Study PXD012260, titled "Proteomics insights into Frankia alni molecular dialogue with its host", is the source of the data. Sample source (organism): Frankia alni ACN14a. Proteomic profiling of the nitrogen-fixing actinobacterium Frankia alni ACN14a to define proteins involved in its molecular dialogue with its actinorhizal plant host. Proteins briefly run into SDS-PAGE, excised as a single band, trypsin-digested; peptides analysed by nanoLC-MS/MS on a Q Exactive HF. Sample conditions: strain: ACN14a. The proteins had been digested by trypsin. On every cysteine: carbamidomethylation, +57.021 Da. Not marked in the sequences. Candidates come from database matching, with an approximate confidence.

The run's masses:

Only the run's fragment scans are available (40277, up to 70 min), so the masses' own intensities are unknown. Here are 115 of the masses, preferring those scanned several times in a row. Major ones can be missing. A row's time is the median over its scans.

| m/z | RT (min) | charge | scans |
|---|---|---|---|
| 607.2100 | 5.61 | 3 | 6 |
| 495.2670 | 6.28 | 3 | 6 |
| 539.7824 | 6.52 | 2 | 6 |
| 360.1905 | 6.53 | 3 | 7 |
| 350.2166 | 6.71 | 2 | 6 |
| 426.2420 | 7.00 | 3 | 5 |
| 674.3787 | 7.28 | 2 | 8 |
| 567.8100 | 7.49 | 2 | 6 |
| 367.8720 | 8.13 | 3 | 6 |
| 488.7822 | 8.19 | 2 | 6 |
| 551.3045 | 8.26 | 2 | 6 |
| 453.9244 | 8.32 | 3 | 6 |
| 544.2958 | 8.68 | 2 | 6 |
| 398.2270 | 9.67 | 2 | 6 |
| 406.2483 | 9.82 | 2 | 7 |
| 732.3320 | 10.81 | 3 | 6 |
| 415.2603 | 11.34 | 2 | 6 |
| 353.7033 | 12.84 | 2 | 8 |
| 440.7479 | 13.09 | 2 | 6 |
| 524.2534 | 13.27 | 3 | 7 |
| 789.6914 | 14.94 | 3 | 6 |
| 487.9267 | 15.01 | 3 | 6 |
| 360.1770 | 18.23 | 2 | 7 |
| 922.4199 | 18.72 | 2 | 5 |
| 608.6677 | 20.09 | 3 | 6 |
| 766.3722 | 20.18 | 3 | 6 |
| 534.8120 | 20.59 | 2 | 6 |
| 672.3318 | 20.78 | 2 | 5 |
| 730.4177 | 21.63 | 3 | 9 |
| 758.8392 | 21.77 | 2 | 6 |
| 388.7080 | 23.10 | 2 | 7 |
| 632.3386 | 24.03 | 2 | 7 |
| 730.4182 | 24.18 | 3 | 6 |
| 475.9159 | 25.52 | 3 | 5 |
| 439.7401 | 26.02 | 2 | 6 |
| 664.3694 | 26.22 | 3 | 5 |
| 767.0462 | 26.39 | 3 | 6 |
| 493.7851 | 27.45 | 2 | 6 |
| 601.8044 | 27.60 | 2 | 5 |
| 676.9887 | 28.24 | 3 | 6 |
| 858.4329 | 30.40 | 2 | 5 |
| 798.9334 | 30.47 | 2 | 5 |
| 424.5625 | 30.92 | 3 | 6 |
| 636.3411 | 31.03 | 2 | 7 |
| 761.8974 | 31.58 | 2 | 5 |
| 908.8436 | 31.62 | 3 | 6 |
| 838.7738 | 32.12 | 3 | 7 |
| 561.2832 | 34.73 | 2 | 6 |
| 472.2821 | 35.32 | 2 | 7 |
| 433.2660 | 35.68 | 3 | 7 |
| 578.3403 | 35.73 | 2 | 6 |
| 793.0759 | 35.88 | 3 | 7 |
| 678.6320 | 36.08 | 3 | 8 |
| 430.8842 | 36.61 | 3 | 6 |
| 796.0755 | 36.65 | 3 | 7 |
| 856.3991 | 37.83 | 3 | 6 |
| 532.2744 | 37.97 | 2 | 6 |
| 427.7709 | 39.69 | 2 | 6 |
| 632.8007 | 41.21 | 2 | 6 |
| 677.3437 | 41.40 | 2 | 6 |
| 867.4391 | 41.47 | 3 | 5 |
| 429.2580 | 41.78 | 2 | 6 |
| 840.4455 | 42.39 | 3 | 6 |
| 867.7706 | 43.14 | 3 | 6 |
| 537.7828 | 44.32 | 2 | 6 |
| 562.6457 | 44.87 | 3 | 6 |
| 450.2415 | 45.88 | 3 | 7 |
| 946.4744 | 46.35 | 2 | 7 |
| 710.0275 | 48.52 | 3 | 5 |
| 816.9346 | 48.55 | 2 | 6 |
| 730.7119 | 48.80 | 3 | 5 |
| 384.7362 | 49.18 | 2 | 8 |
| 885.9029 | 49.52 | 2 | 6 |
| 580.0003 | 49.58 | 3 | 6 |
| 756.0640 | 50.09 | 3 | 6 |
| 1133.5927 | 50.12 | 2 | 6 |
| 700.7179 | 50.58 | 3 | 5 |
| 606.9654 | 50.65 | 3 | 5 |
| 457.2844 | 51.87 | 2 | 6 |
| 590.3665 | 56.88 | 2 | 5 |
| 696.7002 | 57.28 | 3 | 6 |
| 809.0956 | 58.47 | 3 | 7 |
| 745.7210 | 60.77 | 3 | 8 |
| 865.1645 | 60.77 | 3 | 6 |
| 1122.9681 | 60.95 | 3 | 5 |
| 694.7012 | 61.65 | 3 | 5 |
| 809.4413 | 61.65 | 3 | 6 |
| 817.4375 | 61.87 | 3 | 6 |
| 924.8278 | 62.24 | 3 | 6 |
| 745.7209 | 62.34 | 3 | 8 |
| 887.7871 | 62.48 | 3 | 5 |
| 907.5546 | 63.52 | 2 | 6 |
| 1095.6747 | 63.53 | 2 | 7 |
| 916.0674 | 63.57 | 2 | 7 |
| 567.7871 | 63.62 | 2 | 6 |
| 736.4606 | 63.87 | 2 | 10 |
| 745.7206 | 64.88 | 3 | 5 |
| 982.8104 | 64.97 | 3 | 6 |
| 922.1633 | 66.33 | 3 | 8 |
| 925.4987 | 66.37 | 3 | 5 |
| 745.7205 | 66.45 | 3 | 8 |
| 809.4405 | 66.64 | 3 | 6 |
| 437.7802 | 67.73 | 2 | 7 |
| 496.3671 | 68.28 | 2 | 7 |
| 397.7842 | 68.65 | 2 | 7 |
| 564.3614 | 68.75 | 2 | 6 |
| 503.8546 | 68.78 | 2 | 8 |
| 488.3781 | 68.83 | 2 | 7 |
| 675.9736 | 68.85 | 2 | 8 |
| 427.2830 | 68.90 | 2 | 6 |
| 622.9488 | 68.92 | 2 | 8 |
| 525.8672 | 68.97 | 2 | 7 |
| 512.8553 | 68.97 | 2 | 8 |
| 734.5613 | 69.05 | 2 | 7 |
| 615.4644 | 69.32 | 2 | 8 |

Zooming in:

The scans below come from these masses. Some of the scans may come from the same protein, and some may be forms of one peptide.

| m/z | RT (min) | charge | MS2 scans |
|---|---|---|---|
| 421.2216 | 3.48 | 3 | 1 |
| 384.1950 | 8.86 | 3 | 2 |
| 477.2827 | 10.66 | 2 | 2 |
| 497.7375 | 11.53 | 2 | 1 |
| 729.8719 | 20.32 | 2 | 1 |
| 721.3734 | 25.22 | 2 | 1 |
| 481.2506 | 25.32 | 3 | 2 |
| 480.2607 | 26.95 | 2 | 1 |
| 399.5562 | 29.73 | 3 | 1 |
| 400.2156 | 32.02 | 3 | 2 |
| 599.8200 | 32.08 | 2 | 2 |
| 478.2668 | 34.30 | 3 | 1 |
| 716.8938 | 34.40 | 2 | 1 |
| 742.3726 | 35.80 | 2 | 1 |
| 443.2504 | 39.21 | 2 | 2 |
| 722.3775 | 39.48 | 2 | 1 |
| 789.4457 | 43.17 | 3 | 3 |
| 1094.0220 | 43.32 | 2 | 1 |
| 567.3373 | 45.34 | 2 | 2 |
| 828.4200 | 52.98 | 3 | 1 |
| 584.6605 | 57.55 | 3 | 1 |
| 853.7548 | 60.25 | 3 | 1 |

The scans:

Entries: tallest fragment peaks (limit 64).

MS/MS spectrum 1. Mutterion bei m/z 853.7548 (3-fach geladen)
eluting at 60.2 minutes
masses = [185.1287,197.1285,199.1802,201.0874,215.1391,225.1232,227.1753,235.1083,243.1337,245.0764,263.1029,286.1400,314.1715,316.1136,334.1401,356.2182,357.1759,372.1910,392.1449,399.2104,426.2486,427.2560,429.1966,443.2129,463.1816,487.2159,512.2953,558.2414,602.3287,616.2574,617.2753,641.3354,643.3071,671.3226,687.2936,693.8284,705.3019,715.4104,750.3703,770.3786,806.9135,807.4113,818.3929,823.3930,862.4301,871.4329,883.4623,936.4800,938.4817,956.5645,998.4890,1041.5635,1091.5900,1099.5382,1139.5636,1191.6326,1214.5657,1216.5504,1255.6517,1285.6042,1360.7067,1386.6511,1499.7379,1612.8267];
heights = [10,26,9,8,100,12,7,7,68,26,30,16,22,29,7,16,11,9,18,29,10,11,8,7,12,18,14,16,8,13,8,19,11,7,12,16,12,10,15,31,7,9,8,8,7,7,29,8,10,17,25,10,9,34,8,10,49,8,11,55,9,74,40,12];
Proposed sequence: ELFDEALEILTADTDIEEISHR
Confidence: high, 99%
From: Dehydrogenase (FRAAL2449, Q0RMZ8)
Assigned peaks: a2 215.14 | y12 1386.65 | b2 243.13 | y11 1285.60 | y10 1214.57 | y13 1499.74 | y9 1099.54 | y6 770.38 | FD internal 263.10 | y7 883.46 | DEA internal 316.11 | y3 399.21 | DE internal 245.08 | y8 998.49 | EAL internal 314.17 | y5 641.34 | b4-H2O 487.22 | FDE internal 392.14 | y12(2+) 693.83 | LEI internal 356.22 | y13(2+) 750.37 | y4 512.30 | b5-H2O 616.26 | b2-H2O 225.12 | FDEA internal 463.18 | b6-H2O 687.29 | y14 1612.83 | ALEI internal 427.26 | y11(2+) 643.31 | AL internal 185.13 | b3-H2O 372.19 | y14(2+)+i 807.41 | IL-CO internal 199.18 | DEAL internal 429.20 | b7 818.39 | EA internal 201.09 | FD-CO internal 235.11 | y15(2+) 871.43 | IL internal 227.18 | y14(2+) 806.91 | y15-H2O(2+) 862.43 | EALE internal 443.21

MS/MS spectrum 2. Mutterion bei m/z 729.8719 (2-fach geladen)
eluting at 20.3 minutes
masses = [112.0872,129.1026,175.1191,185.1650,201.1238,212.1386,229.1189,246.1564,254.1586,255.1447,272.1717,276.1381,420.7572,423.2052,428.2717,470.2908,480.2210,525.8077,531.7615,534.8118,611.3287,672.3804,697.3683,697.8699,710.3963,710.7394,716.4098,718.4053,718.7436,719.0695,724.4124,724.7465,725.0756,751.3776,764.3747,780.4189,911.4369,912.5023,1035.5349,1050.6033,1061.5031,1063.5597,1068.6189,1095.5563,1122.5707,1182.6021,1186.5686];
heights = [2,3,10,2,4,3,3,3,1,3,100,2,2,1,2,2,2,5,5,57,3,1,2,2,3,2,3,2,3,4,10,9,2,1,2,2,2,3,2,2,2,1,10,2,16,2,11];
Proposed sequence: M(ox)KFGVQHGIGDPR isolated at M+1
Confidence: high, 99%
From: Dehydrogenase (FRAAL2449, Q0RMZ8)
Assigned peaks: y2 272.17 | b11-CH4SO 1122.57 | b11 1186.57 | y1 175.12 | b2-CH4SO 212.14 | y2-NH3 255.14 | b2 276.14 | y11 1182.60 | prec-CH4SO(2+)+i 697.87 | y10 1035.53 | prec-CH4SO(2+) 697.37 | b7-CH4SO 780.42 | imm R-NH3 112.09 | b3 423.21 | y7 751.38

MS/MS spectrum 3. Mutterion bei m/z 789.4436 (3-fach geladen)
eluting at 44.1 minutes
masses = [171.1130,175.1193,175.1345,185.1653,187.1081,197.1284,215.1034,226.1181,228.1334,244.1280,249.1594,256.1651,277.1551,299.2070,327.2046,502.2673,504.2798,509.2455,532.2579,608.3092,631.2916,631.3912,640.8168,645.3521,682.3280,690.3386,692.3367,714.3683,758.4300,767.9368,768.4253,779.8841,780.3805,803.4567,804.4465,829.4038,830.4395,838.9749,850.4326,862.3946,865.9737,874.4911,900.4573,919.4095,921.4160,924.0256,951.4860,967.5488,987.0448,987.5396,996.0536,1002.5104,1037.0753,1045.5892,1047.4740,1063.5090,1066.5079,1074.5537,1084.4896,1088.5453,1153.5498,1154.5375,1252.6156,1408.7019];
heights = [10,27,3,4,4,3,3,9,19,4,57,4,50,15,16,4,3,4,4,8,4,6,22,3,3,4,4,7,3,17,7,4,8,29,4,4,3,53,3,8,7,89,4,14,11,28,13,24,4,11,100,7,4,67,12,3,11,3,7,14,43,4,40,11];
Proposed sequence: YLVGSVAAACLHQATRPVVVVR
Confidence: fairly high, 90%
From: Stress-inducible protein putative adenine nucleotide-binding domain (FRAAL4747, Q0RGJ9)
Assigned peaks: y19(2+) 996.05 | y16(2+) 874.49 | y20(2+) 1045.59 | a2 249.16 | y15(2+) 838.97 | b2 277.16 | y14(2+) 803.46 | y17(2+) 924.03 | y1 175.12 | y18(2+) 967.55 | y13(2+) 767.94 | y19-NH3(2+) 987.54 | VGS-H2O internal 226.12 | y16-NH3(2+) 865.97 | y20-NH3(2+) 1037.08 | VGS internal 244.13 | b5-H2O 502.27 | SV internal 187.11 | y19-H2O(2+) 987.04 | PV internal 197.13
Probably mixed in: AVGVVSDTELVNGYR, charge 2, m/z 789.91; its peaks: b2 171.11 | b3 228.13 | b4 327.20 | y4 509.25 | y8 951.49 | y10 1153.55 | y11 1252.62 | y13 1408.70

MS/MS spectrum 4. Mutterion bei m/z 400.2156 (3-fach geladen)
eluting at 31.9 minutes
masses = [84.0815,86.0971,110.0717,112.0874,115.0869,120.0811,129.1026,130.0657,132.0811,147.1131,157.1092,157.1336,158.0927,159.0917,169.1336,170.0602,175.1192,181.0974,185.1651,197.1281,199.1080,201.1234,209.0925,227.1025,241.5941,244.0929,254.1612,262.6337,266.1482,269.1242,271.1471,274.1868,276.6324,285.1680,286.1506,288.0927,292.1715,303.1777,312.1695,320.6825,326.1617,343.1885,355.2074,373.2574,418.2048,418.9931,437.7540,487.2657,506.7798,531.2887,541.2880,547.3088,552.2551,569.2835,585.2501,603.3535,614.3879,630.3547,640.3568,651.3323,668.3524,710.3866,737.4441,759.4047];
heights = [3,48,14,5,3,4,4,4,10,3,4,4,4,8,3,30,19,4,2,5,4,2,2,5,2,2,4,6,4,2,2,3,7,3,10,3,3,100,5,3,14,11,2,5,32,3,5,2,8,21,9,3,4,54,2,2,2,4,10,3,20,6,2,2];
Proposed sequence: WRPEVLDQR
Confidence: high, 99%
From: Dehydrogenase (FRAAL2449, Q0RMZ8)
Assigned peaks: y2 303.18 | b4 569.28 | imm L/I 86.10 | y3 418.20 | y4 531.29 | b5 668.35 | y1 175.12 | b2-NH3 326.16 | b2 343.19 | y2-NH3 286.15 | a5 640.36 | a4 541.29 | imm W 159.09 | y8(2+) 506.78 | b4-NH3(2+) 276.63 | PE internal 227.10 | imm R-NH3 112.09 | PE-CO internal 199.11 | y1-NH3 158.09 | y4(2+) 266.15 | RP internal 254.16 | b4-NH3 552.26 | y5 630.35 | y1-H2O 157.11 | y2-H2O 285.17 | PE-H2O internal 209.09 | y6 759.40 | DQ internal 244.09

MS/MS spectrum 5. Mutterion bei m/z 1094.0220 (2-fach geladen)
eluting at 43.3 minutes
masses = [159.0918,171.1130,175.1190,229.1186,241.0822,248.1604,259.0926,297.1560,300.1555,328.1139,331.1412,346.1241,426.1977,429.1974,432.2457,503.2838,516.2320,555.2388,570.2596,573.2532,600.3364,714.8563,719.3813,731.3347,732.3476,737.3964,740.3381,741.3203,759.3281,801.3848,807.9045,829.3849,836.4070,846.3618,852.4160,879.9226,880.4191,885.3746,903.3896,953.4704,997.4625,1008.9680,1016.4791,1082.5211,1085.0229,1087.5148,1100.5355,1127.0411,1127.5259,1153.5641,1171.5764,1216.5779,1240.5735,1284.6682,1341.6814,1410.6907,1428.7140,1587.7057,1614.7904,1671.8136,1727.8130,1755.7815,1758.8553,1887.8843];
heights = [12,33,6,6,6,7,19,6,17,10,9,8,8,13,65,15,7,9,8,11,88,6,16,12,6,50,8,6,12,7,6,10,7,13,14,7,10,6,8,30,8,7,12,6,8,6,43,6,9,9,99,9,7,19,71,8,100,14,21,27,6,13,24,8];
Proposed sequence: AVEESGWSGIAFTDHPAPSTK
Confidence: high, 99%
From: Dehydrogenase (FRAAL2449, Q0RMZ8)
Assigned peaks: y14 1428.71 | y11 1171.58 | y6 600.34 | y13 1341.68 | y4 432.25 | y7 737.40 | y10 1100.54 | b2 171.11 | y9 953.47 | y16 1671.81 | y17 1758.86 | y15 1614.79 | y12 1284.67 | EE internal 259.09 | b3 300.16 | y7-H2O 719.38 | y5 503.28 | y8 852.42 | b15 1587.71 | b4 429.20 | b8 846.36 | b17 1755.78 | imm W 159.09 | b7 759.33 | a7 731.33 | b10 1016.48 | b6 573.25 | EES-H2O internal 328.11 | y17(2+)+i 880.42 | b12-H2O 1216.58 | SGW internal 331.14 | b6-H2O 555.24 | y11-H2O 1153.56 | y18 1887.88 | b9 903.39 | EES internal 346.12 | y14-H2O 1410.69 | prec-H2O(2+) 1085.02 | y17(2+) 879.92 | y2 248.16 | y16(2+) 836.41 | b5 516.23 | y19(2+) 1008.97 | b7-H2O 741.32 | EE-H2O internal 241.08 | VE internal 229.12 | a17 1727.81 | y14(2+) 714.86 | y10-H2O 1082.52 | y15(2+) 807.90 | b9-H2O 885.37 | b11 1087.51

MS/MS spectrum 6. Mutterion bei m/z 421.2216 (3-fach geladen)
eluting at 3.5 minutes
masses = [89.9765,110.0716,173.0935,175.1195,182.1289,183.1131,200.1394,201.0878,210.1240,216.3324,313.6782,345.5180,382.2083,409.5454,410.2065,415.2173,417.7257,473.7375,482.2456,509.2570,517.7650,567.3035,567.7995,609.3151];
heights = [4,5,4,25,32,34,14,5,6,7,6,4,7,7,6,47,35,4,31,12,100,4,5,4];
Proposed sequence: QVAEAHASHRR
Confidence: high, 99%
From: Heat shock protein hspR (FRAAL6642, Q0RBC1)
Assigned peaks: y9(2+) 517.77 | prec-H2O(3+) 415.22 | y7(2+) 417.73 | y8(2+) 482.25 | y1 175.12 | a2 200.14 | y9-NH3(2+) 509.26 | y6(2+) 382.21 | y5(2+) 313.68 | b2-H2O 210.12 | b4-H2O 410.21 | imm H 110.07 | AE internal 201.09 | y8-NH3(2+) 473.74 | y10(2+) 567.30 | AE-CO internal 173.09

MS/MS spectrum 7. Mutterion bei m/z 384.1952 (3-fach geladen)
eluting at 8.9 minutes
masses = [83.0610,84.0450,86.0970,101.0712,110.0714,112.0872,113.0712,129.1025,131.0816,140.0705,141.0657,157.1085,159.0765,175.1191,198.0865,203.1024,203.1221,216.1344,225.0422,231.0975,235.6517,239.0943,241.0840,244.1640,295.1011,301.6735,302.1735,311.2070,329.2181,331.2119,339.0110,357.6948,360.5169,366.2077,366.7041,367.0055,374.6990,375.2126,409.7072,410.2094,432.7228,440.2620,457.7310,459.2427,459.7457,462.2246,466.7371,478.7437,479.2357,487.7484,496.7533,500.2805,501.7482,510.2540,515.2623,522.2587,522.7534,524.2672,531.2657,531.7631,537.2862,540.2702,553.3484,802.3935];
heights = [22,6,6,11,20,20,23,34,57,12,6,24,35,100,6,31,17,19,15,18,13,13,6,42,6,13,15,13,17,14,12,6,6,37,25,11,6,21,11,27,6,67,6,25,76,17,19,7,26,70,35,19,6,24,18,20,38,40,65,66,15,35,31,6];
Proposed sequence: ASGADFDRRR
Confidence: high, 99%
From: Dehydrogenase (FRAAL2449, Q0RMZ8)
Assigned peaks: y1 175.12 | y8-H2O(2+) 487.75 | y9-NH3(2+) 531.76 | y9-H2O(2+) 531.27 | a2 131.08 | y3(2+) 244.16 | y5-H2O(2+) 366.21 | b2 159.08 | y8(2+) 496.75 | y9(2+) 540.27 | y7-H2O(2+) 459.24 | y1-H2O 157.11 | y5(2+) 375.21 | imm R-NH3 112.09 | y3-NH3(2+) 235.65 | y4(2+) 301.67 | b2-H2O 141.07 | b3-H2O 198.09 | y6(2+) 432.72 | y9(3+) 360.52

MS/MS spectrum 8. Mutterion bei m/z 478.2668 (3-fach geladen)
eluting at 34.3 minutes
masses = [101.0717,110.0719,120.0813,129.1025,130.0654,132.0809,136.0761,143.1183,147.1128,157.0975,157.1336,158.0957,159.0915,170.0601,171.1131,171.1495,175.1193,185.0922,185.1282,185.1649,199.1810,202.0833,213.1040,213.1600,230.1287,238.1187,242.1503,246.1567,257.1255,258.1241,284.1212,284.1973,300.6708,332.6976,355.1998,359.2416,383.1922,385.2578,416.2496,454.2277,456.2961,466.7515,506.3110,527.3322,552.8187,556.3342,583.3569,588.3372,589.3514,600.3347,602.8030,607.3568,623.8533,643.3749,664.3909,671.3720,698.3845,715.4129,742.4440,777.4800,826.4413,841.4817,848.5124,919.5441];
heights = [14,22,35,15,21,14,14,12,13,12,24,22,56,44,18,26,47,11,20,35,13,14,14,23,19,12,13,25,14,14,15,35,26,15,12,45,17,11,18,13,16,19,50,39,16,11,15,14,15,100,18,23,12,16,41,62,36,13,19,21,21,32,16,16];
Proposed sequence: WAAGQAALHAAPLR
Confidence: high, 99%
From: Stress-inducible protein putative adenine nucleotide-binding domain (FRAAL4747, Q0RGJ9)
Assigned peaks: imm W 159.09 | y1 175.12 | y6 664.39 | y5 527.33 | imm H 110.07 | y7 777.48 | a2 230.13 | y8-NH3(2+) 416.25 | y8 848.51 | y11(2+) 552.82 | y4 456.30 | y9 919.54 | y6(2+) 332.70 | imm Q 101.07 | AGQ internal 257.13 | b2 258.12 | y12(2+) 588.34 | y13(2+) 623.85 | y3 385.26

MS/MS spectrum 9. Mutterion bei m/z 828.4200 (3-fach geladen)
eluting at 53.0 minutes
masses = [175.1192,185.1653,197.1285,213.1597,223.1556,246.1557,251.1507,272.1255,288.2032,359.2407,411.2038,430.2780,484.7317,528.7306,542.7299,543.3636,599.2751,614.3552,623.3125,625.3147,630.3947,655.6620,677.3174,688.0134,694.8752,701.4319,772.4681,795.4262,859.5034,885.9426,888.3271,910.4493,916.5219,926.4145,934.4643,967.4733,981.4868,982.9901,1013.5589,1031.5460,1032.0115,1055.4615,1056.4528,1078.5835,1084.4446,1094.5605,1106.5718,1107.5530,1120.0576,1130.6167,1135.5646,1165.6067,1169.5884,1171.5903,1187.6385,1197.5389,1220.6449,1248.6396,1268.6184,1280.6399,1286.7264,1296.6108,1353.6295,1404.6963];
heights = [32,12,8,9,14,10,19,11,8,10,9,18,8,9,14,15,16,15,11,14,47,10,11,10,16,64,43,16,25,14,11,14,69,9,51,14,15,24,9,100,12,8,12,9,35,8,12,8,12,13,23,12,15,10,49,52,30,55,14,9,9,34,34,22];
Proposed sequence: AAEDDDDRPVLVGVDGSAASLAALR
Confidence: high, 99%
From: Stress-inducible protein putative adenine nucleotide-binding domain (FRAAL4747, Q0RGJ9)
Assigned peaks: y11 1031.55 | y10 916.52 | y7 701.43 | b11 1197.54 | y13 1187.64 | y6 630.39 | y8 772.47 | b13 1353.63 | b12 1296.61 | y1 175.12 | y9 859.50 | y4 430.28 | b11(2+) 599.28 | y5 543.36 | a12 1268.62 | b10(2+) 542.73 | y12 1130.62 | y22(2+) 1106.57 | VL-CO internal 185.17 | b3 272.13 | b8 888.33 | b13(2+) 677.32 | y3 359.24 | VL internal 213.16 | PV internal 197.13 | y2 288.20

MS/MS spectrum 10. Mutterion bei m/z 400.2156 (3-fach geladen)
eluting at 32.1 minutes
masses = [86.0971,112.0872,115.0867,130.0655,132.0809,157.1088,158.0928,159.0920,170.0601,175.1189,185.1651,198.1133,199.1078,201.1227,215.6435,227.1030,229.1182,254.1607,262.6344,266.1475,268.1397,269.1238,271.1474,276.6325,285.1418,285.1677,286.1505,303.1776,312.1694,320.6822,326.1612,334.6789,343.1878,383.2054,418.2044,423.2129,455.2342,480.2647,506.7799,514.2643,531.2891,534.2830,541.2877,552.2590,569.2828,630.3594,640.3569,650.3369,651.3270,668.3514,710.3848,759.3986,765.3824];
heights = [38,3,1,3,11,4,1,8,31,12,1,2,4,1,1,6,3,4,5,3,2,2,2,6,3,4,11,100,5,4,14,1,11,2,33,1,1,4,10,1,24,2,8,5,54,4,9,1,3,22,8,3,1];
The same precursor as scan 4 and at about the same time. The peaks in common include scan 4's y1, y2, y3, y4, y4(2+), y5, y6 and y8(2+).
Proposed sequence: WRPEVLDQR
Confidence: high, 99%
From: Dehydrogenase (FRAAL2449, Q0RMZ8)
Assigned peaks: y2 303.18 | b4 569.28 | imm L/I 86.10 | y3 418.20 | y4 531.29 | b5 668.35 | b2-NH3 326.16 | y1 175.12 | b2 343.19 | y2-NH3 286.15 | y8(2+) 506.78 | a5 640.36 | a4 541.29 | imm W 159.09 | b4-NH3(2+) 276.63 | PE internal 227.10 | b4-NH3 552.26 | RP internal 254.16 | PE-CO internal 199.11 | y1-H2O 157.11 | y5 630.36 | y2-H2O 285.17 | b5-NH3 651.33 | imm R-NH3 112.09 | EV internal 229.12 | y6 759.40 | y4(2+) 266.15 | b4(2+) 285.14 | RPE internal 383.21 | y1-NH3 158.09 | b5(2+) 334.68 | b5-H2O 650.34 | EV-CO internal 201.12 | b3-NH3 423.21 | y4-NH3 514.26

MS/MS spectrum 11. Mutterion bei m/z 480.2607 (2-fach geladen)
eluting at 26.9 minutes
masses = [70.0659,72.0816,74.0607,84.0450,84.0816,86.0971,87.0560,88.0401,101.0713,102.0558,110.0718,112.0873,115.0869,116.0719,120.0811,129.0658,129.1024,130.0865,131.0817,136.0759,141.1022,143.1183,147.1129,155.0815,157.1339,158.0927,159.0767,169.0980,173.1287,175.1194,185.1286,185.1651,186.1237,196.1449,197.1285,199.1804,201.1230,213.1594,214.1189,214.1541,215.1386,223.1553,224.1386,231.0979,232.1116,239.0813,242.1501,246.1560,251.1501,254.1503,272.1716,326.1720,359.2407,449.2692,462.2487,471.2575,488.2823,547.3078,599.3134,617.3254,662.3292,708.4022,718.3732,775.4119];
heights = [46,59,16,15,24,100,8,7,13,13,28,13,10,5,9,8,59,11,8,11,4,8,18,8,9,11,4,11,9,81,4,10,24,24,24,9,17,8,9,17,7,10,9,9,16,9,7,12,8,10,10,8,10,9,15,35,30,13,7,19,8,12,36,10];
Proposed sequence: QLTEELAR
Confidence: high, 99%
From: Heat shock protein hspR (FRAAL6642, Q0RBC1)
Assigned peaks: imm L/I 86.10 | y1 175.12 | y6 718.37 | prec-H2O(2+) 471.26 | y4 488.28 | y5 617.33 | a2 214.15 | imm T 74.06 | imm E-H2O 84.05 | imm E 102.06 | imm R-NH3 112.09 | a1 101.07 | y2 246.16 | y1-NH3 158.09 | y3 359.24 | b2-H2O 224.14 | b3-NH3 326.17 | y5-H2O 599.31 | b2 242.15

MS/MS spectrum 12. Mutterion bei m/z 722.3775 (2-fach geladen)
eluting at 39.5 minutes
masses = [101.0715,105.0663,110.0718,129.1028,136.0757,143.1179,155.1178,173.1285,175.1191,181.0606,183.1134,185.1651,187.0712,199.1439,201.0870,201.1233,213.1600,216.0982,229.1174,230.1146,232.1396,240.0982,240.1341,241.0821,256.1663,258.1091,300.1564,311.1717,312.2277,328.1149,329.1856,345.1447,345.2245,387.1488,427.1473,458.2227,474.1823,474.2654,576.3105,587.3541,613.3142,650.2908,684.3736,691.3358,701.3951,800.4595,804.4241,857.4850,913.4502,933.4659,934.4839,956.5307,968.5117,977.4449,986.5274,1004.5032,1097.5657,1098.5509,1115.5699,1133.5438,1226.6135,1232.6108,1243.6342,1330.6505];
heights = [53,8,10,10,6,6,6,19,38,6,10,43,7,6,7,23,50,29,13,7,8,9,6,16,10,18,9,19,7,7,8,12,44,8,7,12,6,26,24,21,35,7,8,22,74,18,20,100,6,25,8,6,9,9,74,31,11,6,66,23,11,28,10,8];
Proposed sequence: LSQEEGVNLEGIR
Confidence: high, 99%
From: Heat shock protein hspR (FRAAL6642, Q0RBC1)
Assigned peaks: y8 857.49 | y9 986.53 | y6 701.40 | y10 1115.57 | imm Q 101.07 | y3 345.22 | y1 175.12 | y11-H2O(2+) 613.31 | SQ internal 216.10 | y4 474.27 | b2 201.12 | y5 587.35 | a2 173.13 | b3-H2O 311.17 | y7 800.46 | QE internal 258.11 | b4 458.22 | y10-H2O 1097.57 | y11-NH3 1226.61 | y11 1243.63 | b2-H2O 183.11 | LEG internal 300.16 | y9-H2O 968.51 | QE-H2O internal 240.10 | y12 1330.65 | QEE internal 387.15 | b3 329.19 | y6-NH3 684.37 | QE-CO internal 230.11 | EG internal 187.07 | y10-NH3 1098.55 | SQEE internal 474.18

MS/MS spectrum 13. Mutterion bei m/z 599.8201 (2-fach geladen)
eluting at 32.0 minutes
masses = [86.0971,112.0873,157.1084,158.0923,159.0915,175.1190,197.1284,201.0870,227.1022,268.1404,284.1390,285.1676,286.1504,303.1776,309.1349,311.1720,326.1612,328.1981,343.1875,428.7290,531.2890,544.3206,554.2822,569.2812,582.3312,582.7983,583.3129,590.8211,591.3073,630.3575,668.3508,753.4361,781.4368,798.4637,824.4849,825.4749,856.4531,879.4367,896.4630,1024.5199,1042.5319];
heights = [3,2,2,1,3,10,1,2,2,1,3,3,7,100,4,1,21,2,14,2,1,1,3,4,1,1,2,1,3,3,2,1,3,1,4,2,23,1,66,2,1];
Same neutral mass as scan 4, at another charge and at about the same time. Shared peaks include that scan's b2, b4, b5, y1, y2, y4 and y5.
Proposed sequence: WRPEVLDQR
Confidence: high, 99%
From: Dehydrogenase (FRAAL2449, Q0RMZ8)
Assigned peaks: y2 303.18 | b7 896.46 | y7 856.45 | b2-NH3 326.16 | b2 343.19 | y1 175.12 | y2-NH3 286.15 | b4 569.28 | y2-H2O 285.17 | imm L/I 86.10 | b6 781.44 | imm W 159.09 | PEVLD internal 554.28 | prec-NH3(2+) 591.31 | y5 630.36 | PE internal 227.10 | b5 668.35 | y7(2+) 428.73 | b8 1024.52 | y1-H2O 157.11 | imm R-NH3 112.09 | y1-NH3 158.09 | a6 753.44 | prec-H2O(2+) 590.82 | y4 531.29 | b7-NH3 879.44

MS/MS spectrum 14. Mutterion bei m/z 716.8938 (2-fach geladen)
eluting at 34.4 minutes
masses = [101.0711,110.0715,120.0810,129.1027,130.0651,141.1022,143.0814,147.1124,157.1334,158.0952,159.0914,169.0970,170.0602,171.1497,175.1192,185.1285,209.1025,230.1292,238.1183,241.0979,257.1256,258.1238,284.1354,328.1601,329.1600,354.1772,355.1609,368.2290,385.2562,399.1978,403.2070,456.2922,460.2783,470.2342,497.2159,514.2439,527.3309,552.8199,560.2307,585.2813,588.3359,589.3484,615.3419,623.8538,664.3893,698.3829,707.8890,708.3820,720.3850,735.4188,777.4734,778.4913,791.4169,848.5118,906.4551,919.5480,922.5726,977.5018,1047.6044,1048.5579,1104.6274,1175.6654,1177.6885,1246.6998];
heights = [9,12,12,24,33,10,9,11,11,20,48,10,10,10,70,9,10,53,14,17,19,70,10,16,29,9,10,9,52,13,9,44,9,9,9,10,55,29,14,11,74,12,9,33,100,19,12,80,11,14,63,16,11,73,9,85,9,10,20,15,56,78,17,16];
Same neutral mass as scan 8, in a different charge state and at about the same time. Shared peaks include scan 8's y5, y6, y7, y8, y9, y11(2+), y12(2+) and y13(2+).
Proposed sequence: WAAGQAALHAAPLR
Confidence: high, 99%
From: Stress-inducible protein putative adenine nucleotide-binding domain (FRAAL4747, Q0RGJ9)
Assigned peaks: y6 664.39 | y9 919.55 | prec-NH3(2+) 708.38 | y12 1175.67 | y12(2+) 588.34 | y8 848.51 | b2 258.12 | y1 175.12 | y7 777.47 | y11 1104.63 | y5 527.33 | a2 230.13 | y3 385.26 | imm W 159.09 | y4 456.29 | y13(2+) 623.85 | b3 329.16 | y11(2+) 552.82 | y10 1047.60 | y1-NH3 158.10 | AGQ internal 257.13 | AAGQ internal 328.16 | y13 1246.70 | imm H 110.07 | prec-H2O(2+) 707.89 | AL-CO internal 157.13 | b6 585.28 | AP-CO internal 141.10 | b5 514.24 | AP internal 169.10 | HA internal 209.10 | b10 977.50 | y3-NH3 368.23 | b9 906.46 | b5-NH3 497.22 | AA internal 143.08 | AL internal 185.13 | y9(2+) 460.28 | imm Q 101.07 | y13-NH3(2+) 615.34

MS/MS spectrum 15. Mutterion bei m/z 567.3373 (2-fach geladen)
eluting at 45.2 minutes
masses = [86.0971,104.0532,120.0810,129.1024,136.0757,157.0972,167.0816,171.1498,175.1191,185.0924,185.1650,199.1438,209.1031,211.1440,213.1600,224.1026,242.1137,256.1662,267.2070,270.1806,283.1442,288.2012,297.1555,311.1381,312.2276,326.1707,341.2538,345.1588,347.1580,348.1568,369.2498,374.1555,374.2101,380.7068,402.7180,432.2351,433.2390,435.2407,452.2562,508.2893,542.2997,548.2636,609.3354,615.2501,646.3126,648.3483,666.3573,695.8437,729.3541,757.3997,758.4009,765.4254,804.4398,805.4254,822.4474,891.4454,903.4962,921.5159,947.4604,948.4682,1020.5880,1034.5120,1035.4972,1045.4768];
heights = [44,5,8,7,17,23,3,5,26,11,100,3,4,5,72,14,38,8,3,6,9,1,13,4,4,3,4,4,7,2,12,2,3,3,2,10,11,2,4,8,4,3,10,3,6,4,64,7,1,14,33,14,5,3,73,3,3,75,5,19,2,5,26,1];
Proposed sequence: LVVGVGTGYLR
Confidence: high, 99%
From: Dehydrogenase (FRAAL2449, Q0RMZ8)
Assigned peaks: a2 185.17 | y9 921.52 | y8 822.45 | b2 213.16 | y6 666.36 | imm L/I 86.10 | y1 175.12 | VG internal 157.10 | imm Y 136.08 | y7 765.43 | b4 369.25 | y5 609.34 | y4 508.29 | VVG internal 256.17 | VG-CO internal 129.10 | VV-CO internal 171.15 | y8-H2O 804.44 | a4 341.25 | b3 312.23 | y9-H2O(2+) 452.26 | y6-H2O 648.35 | VV internal 199.14 | y7-H2O(2+) 374.21 | y8-NH3 805.43 | y10 1020.59 | y8-H2O(2+) 402.72 | y2 288.20

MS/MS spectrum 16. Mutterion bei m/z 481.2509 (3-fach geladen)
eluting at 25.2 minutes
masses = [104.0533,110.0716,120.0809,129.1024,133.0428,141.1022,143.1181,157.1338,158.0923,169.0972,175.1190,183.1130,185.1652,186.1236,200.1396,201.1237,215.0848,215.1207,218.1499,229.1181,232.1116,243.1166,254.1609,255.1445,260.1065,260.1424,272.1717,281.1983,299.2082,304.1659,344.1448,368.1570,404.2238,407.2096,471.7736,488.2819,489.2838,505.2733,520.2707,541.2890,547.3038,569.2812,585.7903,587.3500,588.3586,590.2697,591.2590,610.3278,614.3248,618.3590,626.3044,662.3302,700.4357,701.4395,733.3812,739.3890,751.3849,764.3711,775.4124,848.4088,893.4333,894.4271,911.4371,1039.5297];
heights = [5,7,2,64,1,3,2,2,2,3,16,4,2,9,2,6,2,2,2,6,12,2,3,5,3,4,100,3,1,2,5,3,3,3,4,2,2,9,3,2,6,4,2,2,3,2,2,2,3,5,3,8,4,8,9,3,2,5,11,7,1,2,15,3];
Proposed sequence: MKFGVQHGIGDPR
Confidence: high, 99%
From: Dehydrogenase (FRAAL2449, Q0RMZ8)
Assigned peaks: y2 272.17 | y1 175.12 | y7-H2O 733.38 | imm H 110.07 | imm M 104.05 | y2-NH3 255.14 | b2 260.14 | y6 614.32 | y2-H2O 254.16 | b3 407.21 | b2-NH3 243.12 | FGV internal 304.17 | y1-NH3 158.09 | imm F 120.08 | y7 751.38 | b11(2+) 585.79
Probably mixed in: GKLDGIAMR, charge 2, m/z 480.77; its peaks: b2 186.12 | b3 299.21 | y5 547.30 | y6 662.33 | y7 775.41

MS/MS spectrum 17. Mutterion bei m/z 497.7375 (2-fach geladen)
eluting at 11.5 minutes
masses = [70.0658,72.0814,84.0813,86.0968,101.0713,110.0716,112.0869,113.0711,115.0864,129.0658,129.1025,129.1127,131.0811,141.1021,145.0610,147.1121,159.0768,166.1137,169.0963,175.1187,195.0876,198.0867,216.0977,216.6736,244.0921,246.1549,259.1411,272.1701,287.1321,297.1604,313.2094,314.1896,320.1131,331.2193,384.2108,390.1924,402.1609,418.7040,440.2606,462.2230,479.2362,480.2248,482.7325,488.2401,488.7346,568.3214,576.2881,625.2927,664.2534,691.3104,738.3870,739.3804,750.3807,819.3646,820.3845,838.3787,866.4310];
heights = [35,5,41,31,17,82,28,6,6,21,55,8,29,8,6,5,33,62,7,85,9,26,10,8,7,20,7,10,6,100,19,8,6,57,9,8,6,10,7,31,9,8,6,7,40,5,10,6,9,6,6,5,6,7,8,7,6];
Against scan 7, this peptide measures about 156.10 Da lighter. Recurring here: that scan's b2 and y1. Shifted by that mass, divided by the ion's charge: that scan's y5(2+) to 297.16 (y4(2+) here), y8(2+) to 418.70 (y7(2+) here), y9(2+) to 462.22 (y8(2+) here).
Proposed sequence: ASGADFDRR
Confidence: high, 99%
From: Dehydrogenase (FRAAL2449, Q0RMZ8)
Assigned peaks: y4(2+) 297.16 | y1 175.12 | y2 331.22 | prec-H2O(2+) 488.73 | b2 159.08 | y8(2+) 462.22 | a2 131.08 | imm R-NH3 112.09 | b3-H2O 198.09 | GA internal 129.07 | y2-H2O 313.21 | GA-CO internal 101.07 | y4-NH3 576.29 | b3 216.10 | y7(2+) 418.70 | b7 664.25 | y6(2+) 390.19 | imm R 129.11 | y2-NH3 314.19 | GAD internal 244.09 | y7-NH3 819.36 | a4 259.14 | b4 287.13 | SG internal 145.06 | y5-NH3 691.31 | b5 402.16

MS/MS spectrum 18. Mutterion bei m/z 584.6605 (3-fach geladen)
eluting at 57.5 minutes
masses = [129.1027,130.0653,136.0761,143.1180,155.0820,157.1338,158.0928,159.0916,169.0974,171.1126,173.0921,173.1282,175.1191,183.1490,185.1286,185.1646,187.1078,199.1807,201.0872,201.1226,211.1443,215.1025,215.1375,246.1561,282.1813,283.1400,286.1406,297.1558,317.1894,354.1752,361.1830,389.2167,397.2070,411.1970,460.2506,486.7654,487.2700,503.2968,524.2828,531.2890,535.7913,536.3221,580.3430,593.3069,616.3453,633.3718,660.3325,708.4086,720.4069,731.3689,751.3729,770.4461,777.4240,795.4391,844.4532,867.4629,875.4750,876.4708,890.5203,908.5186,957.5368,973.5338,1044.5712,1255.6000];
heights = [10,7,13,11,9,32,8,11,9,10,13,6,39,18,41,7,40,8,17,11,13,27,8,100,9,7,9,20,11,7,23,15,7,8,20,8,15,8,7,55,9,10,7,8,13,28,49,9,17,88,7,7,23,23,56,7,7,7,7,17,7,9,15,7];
Proposed sequence: LALGGPAQSLLAEAVDAR
Confidence: high, 99%
From: Stress-inducible protein putative adenine nucleotide-binding domain (FRAAL4747, Q0RGJ9)
Assigned peaks: y2 246.16 | y7 731.37 | y8 844.45 | y5 531.29 | y6 660.33 | b2 185.13 | VD-CO internal 187.11 | y1 175.12 | a2 157.13 | VD internal 215.10 | y3 361.18 | b9-H2O 777.42 | b9 795.44 | y4 460.25 | PAQ internal 297.16 | AE internal 201.09 | b10 908.52 | y10 1044.57 | AE-CO internal 173.09 | LG-CO internal 143.12 | SL internal 201.12 | LG internal 171.11 | b8 708.41 | PA internal 169.10 | AVD internal 286.14 | GP internal 155.08 | y1-NH3 158.09 | GPAQ internal 354.18 | y9 957.54 | GGPA internal 283.14 | b7 580.34 | SL-CO internal 173.13

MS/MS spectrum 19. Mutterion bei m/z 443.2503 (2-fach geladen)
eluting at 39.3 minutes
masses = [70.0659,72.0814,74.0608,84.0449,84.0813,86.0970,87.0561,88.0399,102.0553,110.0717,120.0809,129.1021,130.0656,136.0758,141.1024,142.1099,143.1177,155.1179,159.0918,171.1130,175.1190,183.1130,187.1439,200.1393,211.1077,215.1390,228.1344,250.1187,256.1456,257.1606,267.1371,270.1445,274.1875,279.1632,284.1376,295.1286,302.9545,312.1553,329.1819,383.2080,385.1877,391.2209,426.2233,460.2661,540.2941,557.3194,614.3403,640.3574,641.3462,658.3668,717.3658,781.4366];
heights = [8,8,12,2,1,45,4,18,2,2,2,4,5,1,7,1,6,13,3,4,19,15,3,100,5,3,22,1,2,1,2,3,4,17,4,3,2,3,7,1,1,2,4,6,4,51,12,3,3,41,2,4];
Proposed sequence: NITPWVR
Confidence: high, 99%
From: Dehydrogenase (FRAAL2449, Q0RMZ8)
Assigned peaks: a2 200.14 | y4 557.32 | imm L/I 86.10 | y5 658.37 | b2 228.13 | y1 175.12 | y4(2+) 279.16 | imm T 74.06 | imm P 70.07 | imm V 72.08 | b3 329.18 | y3 460.27 | b2-NH3 211.11 | PW internal 284.14 | y2 274.19 | y4-NH3 540.29 | a1 87.06 | b3-NH3 312.16 | IT-CO internal 187.14 | imm W 159.09 | IT internal 215.14 | y5-NH3 641.35 | y5-H2O 640.36 | PW-CO internal 256.15 | TPW internal 385.19 | y2-NH3 257.16 | PWV internal 383.21

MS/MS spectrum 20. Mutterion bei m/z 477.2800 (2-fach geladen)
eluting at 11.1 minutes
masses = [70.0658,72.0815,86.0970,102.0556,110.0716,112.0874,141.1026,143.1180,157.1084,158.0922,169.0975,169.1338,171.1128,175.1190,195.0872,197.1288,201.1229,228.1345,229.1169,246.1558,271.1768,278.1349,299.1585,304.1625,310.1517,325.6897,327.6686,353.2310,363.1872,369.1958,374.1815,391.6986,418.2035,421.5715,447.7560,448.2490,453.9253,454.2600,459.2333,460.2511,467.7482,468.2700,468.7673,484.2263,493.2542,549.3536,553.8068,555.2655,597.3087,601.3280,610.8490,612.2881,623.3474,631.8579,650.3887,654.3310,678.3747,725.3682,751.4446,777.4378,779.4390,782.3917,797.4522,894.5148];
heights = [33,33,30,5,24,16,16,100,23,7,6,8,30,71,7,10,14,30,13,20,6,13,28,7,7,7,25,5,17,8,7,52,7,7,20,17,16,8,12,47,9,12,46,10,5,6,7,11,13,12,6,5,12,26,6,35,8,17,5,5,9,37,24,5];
Proposed sequence: RPVPVTER
Confidence: high, 99%
From: Stress-inducible protein putative adenine nucleotide-binding domain (FRAAL4747, Q0RGJ9)
Assigned peaks: y1 175.12 | prec-NH3(2+) 468.77 | imm V 72.08 | imm P 70.07 | y7 797.45 | y1-H2O 157.11 | imm R-NH3 112.09 | y5 601.33 | prec-H2O(2+) 468.27 | b7 779.44 | y1-NH3 158.09 | y2 304.16 | b5 549.35 | b6 650.39 | imm E 102.06 | b3 353.23 | a7 751.44
Probably mixed in: HRVEGVVVHGDAR, charge 3, m/z 477.59; its peaks: y2 246.16 | y4 418.20 | y5 555.27 | y6 654.33 | b7 777.44

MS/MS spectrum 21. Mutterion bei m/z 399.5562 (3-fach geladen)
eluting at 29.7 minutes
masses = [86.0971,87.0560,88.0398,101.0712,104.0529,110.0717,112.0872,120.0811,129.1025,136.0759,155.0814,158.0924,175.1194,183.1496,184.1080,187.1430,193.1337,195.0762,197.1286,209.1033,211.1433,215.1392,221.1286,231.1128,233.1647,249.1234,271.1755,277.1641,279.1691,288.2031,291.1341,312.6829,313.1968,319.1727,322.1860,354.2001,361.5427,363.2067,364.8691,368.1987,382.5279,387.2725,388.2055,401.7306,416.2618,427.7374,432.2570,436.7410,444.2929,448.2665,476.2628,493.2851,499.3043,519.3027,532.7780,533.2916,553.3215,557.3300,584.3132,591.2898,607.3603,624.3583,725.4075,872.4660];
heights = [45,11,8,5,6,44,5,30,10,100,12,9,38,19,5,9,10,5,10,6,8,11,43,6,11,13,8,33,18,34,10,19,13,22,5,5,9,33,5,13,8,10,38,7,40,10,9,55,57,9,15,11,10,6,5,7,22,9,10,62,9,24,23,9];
Proposed sequence: NPLFTAHQIR
Confidence: high, 99%
From: Dehydrogenase (FRAAL2449, Q0RMZ8)
Assigned peaks: y7(2+) 436.74 | imm L/I 86.10 | imm H 110.07 | FT-CO internal 221.13 | y3 416.26 | y1 175.12 | y2 288.20 | y4(2+) 277.16 | y6(2+) 363.21 | imm F 120.08 | y5 624.36 | y6 725.41 | y4 553.32 | y5(2+) 312.68 | PL-CO internal 183.15 | FT internal 249.12 | y8(2+) 493.29 | a1 87.06 | y7-H2O(2+) 427.74 | y1-NH3 158.09 | y9(3+) 361.54 | PL internal 211.14 | y2-NH3 271.18 | y9-NH3(2+) 533.29 | AH internal 209.10 | FT-H2O internal 231.11 | y6-H2O(2+) 354.20 | imm R-NH3 112.09 | b2-NH3 195.08 | a2 184.11 | imm Q 101.07
Probably mixed in: RVGYDYGVIR, charge 3, m/z 399.88; its peaks: b3 313.20 | y3 387.27 | y4 444.29 | b4 476.26 | b5 591.29 | y5 607.36

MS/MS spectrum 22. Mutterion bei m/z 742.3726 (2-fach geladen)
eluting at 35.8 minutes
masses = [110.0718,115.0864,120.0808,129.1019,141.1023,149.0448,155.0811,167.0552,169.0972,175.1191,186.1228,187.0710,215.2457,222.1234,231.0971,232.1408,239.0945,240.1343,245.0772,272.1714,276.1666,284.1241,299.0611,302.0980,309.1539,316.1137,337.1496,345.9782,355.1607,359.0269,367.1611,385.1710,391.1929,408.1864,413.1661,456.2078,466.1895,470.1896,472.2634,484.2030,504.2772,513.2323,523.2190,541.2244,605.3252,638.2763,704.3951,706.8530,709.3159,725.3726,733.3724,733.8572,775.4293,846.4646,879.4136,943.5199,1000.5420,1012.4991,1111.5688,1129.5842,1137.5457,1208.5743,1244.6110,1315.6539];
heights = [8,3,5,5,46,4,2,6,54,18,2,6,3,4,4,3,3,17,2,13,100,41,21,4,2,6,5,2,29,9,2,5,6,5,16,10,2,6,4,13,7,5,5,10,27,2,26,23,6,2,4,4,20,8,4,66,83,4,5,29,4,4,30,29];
Proposed sequence: APADEGPAAVTLDTR
Confidence: high, 99%
From: Stress-inducible protein putative adenine nucleotide-binding domain (FRAAL4747, Q0RGJ9)
Assigned peaks: y2 276.17 | y10 1000.54 | y9 943.52 | b2 169.10 | a2 141.10 | PAD internal 284.12 | y12 1244.61 | y13 1315.65 | b4 355.16 | y11 1129.58 | y5 605.33 | y6 704.40 | y14(2+) 706.85 | y7 775.43 | y1 175.12 | b3 240.13 | PADE internal 413.17 | b5 484.20 | a5 456.21 | b6 541.22 | y8 846.46 | y4 504.28 | y3 391.19 | AD internal 187.07 | b8 709.32 | PADEG internal 470.19 | ADE internal 316.11 | y11-H2O 1111.57 | a6 513.23 | b4-H2O 337.15 | b6-H2O 523.22 | b10 879.41 | DEG internal 302.10 | b3-H2O 222.12 | prec-H2O(2+) 733.37 | b13 1208.57 | y9(2+) 472.26 | prec-NH3(2+) 733.86 | b5-H2O 466.19 | GP internal 155.08 | DE internal 245.08 | b7 638.28

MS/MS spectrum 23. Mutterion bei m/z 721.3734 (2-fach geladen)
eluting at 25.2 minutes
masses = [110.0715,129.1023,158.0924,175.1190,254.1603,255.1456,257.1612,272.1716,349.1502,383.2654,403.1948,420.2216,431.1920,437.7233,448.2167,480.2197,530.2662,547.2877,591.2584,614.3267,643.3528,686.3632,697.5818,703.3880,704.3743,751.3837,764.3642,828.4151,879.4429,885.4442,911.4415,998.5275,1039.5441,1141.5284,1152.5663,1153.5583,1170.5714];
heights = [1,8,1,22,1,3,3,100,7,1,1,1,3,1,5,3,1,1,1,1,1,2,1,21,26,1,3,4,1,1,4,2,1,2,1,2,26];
The same neutral mass as scan 16, at another charge and at about the same time. Recurring here: scan 16's y1, y2, y6 and y7.
Proposed sequence: MKFGVQHGIGDPR
Confidence: fairly high, 95%
From: Dehydrogenase (FRAAL2449, Q0RMZ8)
Assigned peaks: y2 272.17 | b11 1170.57 | y1 175.12 | b7 828.42 | y2-NH3 255.15 | b9 998.53 | y1-NH3 158.09 | y7 751.38 | y6 614.33 | y2-H2O 254.16 | imm H 110.07 | b11-H2O 1152.57 | y8 879.44 | b8 885.44

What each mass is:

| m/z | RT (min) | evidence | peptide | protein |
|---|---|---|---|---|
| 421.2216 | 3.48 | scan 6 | QVAEAHASHRR | Heat shock protein hspR (Q0RBC1) |
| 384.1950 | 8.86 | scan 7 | ASGADFDRRR | Dehydrogenase (Q0RMZ8) |
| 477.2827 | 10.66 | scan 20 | RPVPVTER | Stress-inducible protein putative adenine nucleotide-binding domain (Q0RGJ9) |
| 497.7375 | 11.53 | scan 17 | ASGADFDRR | Dehydrogenase (Q0RMZ8) |
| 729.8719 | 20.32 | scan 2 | M(ox)KFGVQHGIGDPR isolated at M+1 | Dehydrogenase (Q0RMZ8) |
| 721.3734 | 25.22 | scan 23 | MKFGVQHGIGDPR | Dehydrogenase (Q0RMZ8) |
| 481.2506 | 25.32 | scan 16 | MKFGVQHGIGDPR | Dehydrogenase (Q0RMZ8) |
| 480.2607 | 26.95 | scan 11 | QLTEELAR | Heat shock protein hspR (Q0RBC1) |
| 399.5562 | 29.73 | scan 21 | NPLFTAHQIR | Dehydrogenase (Q0RMZ8) |
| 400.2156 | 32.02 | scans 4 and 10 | WRPEVLDQR | Dehydrogenase (Q0RMZ8) |
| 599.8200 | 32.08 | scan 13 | WRPEVLDQR | Dehydrogenase (Q0RMZ8) |
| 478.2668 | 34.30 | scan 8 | WAAGQAALHAAPLR | Stress-inducible protein putative adenine nucleotide-binding domain (Q0RGJ9) |
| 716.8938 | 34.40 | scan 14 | WAAGQAALHAAPLR | Stress-inducible protein putative adenine nucleotide-binding domain (Q0RGJ9) |
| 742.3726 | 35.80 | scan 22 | APADEGPAAVTLDTR | Stress-inducible protein putative adenine nucleotide-binding domain (Q0RGJ9) |
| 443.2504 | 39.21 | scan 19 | NITPWVR | Dehydrogenase (Q0RMZ8) |
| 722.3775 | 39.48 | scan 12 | LSQEEGVNLEGIR | Heat shock protein hspR (Q0RBC1) |
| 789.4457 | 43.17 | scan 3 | YLVGSVAAACLHQATRPVVVVR | Stress-inducible protein putative adenine nucleotide-binding domain (Q0RGJ9) |
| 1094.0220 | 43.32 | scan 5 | AVEESGWSGIAFTDHPAPSTK | Dehydrogenase (Q0RMZ8) |
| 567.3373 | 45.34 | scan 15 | LVVGVGTGYLR | Dehydrogenase (Q0RMZ8) |
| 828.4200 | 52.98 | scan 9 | AAEDDDDRPVLVGVDGSAASLAALR | Stress-inducible protein putative adenine nucleotide-binding domain (Q0RGJ9) |
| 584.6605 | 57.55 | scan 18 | LALGGPAQSLLAEAVDAR | Stress-inducible protein putative adenine nucleotide-binding domain (Q0RGJ9) |
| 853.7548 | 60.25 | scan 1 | ELFDEALEILTADTDIEEISHR | Dehydrogenase (Q0RMZ8) |

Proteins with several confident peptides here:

- Scans 1, 2, 4, 5, 7, 10, 13, 15, 16, 17, 19, 21 and 23: 9 peptides of Dehydrogenase (FRAAL2449, Q0RMZ8). These scans cover residues 1-50, 89-98, 108-118 and 123-154 of its 307 residues.
- Scans 3, 8, 9, 14, 18, 20 and 22: 6 peptides of Stress-inducible protein putative adenine nucleotide-binding domain (FRAAL4747, Q0RGJ9). These scans cover residues 72-79, 112-133, 138-176 and 235-267 of its 307 residues.
- Scans 6, 11 and 12: 3 peptides of Heat shock protein hspR (FRAAL6642, Q0RBC1). These scans cover residues 81-93, 111-118 and 126-136 of its 155 residues.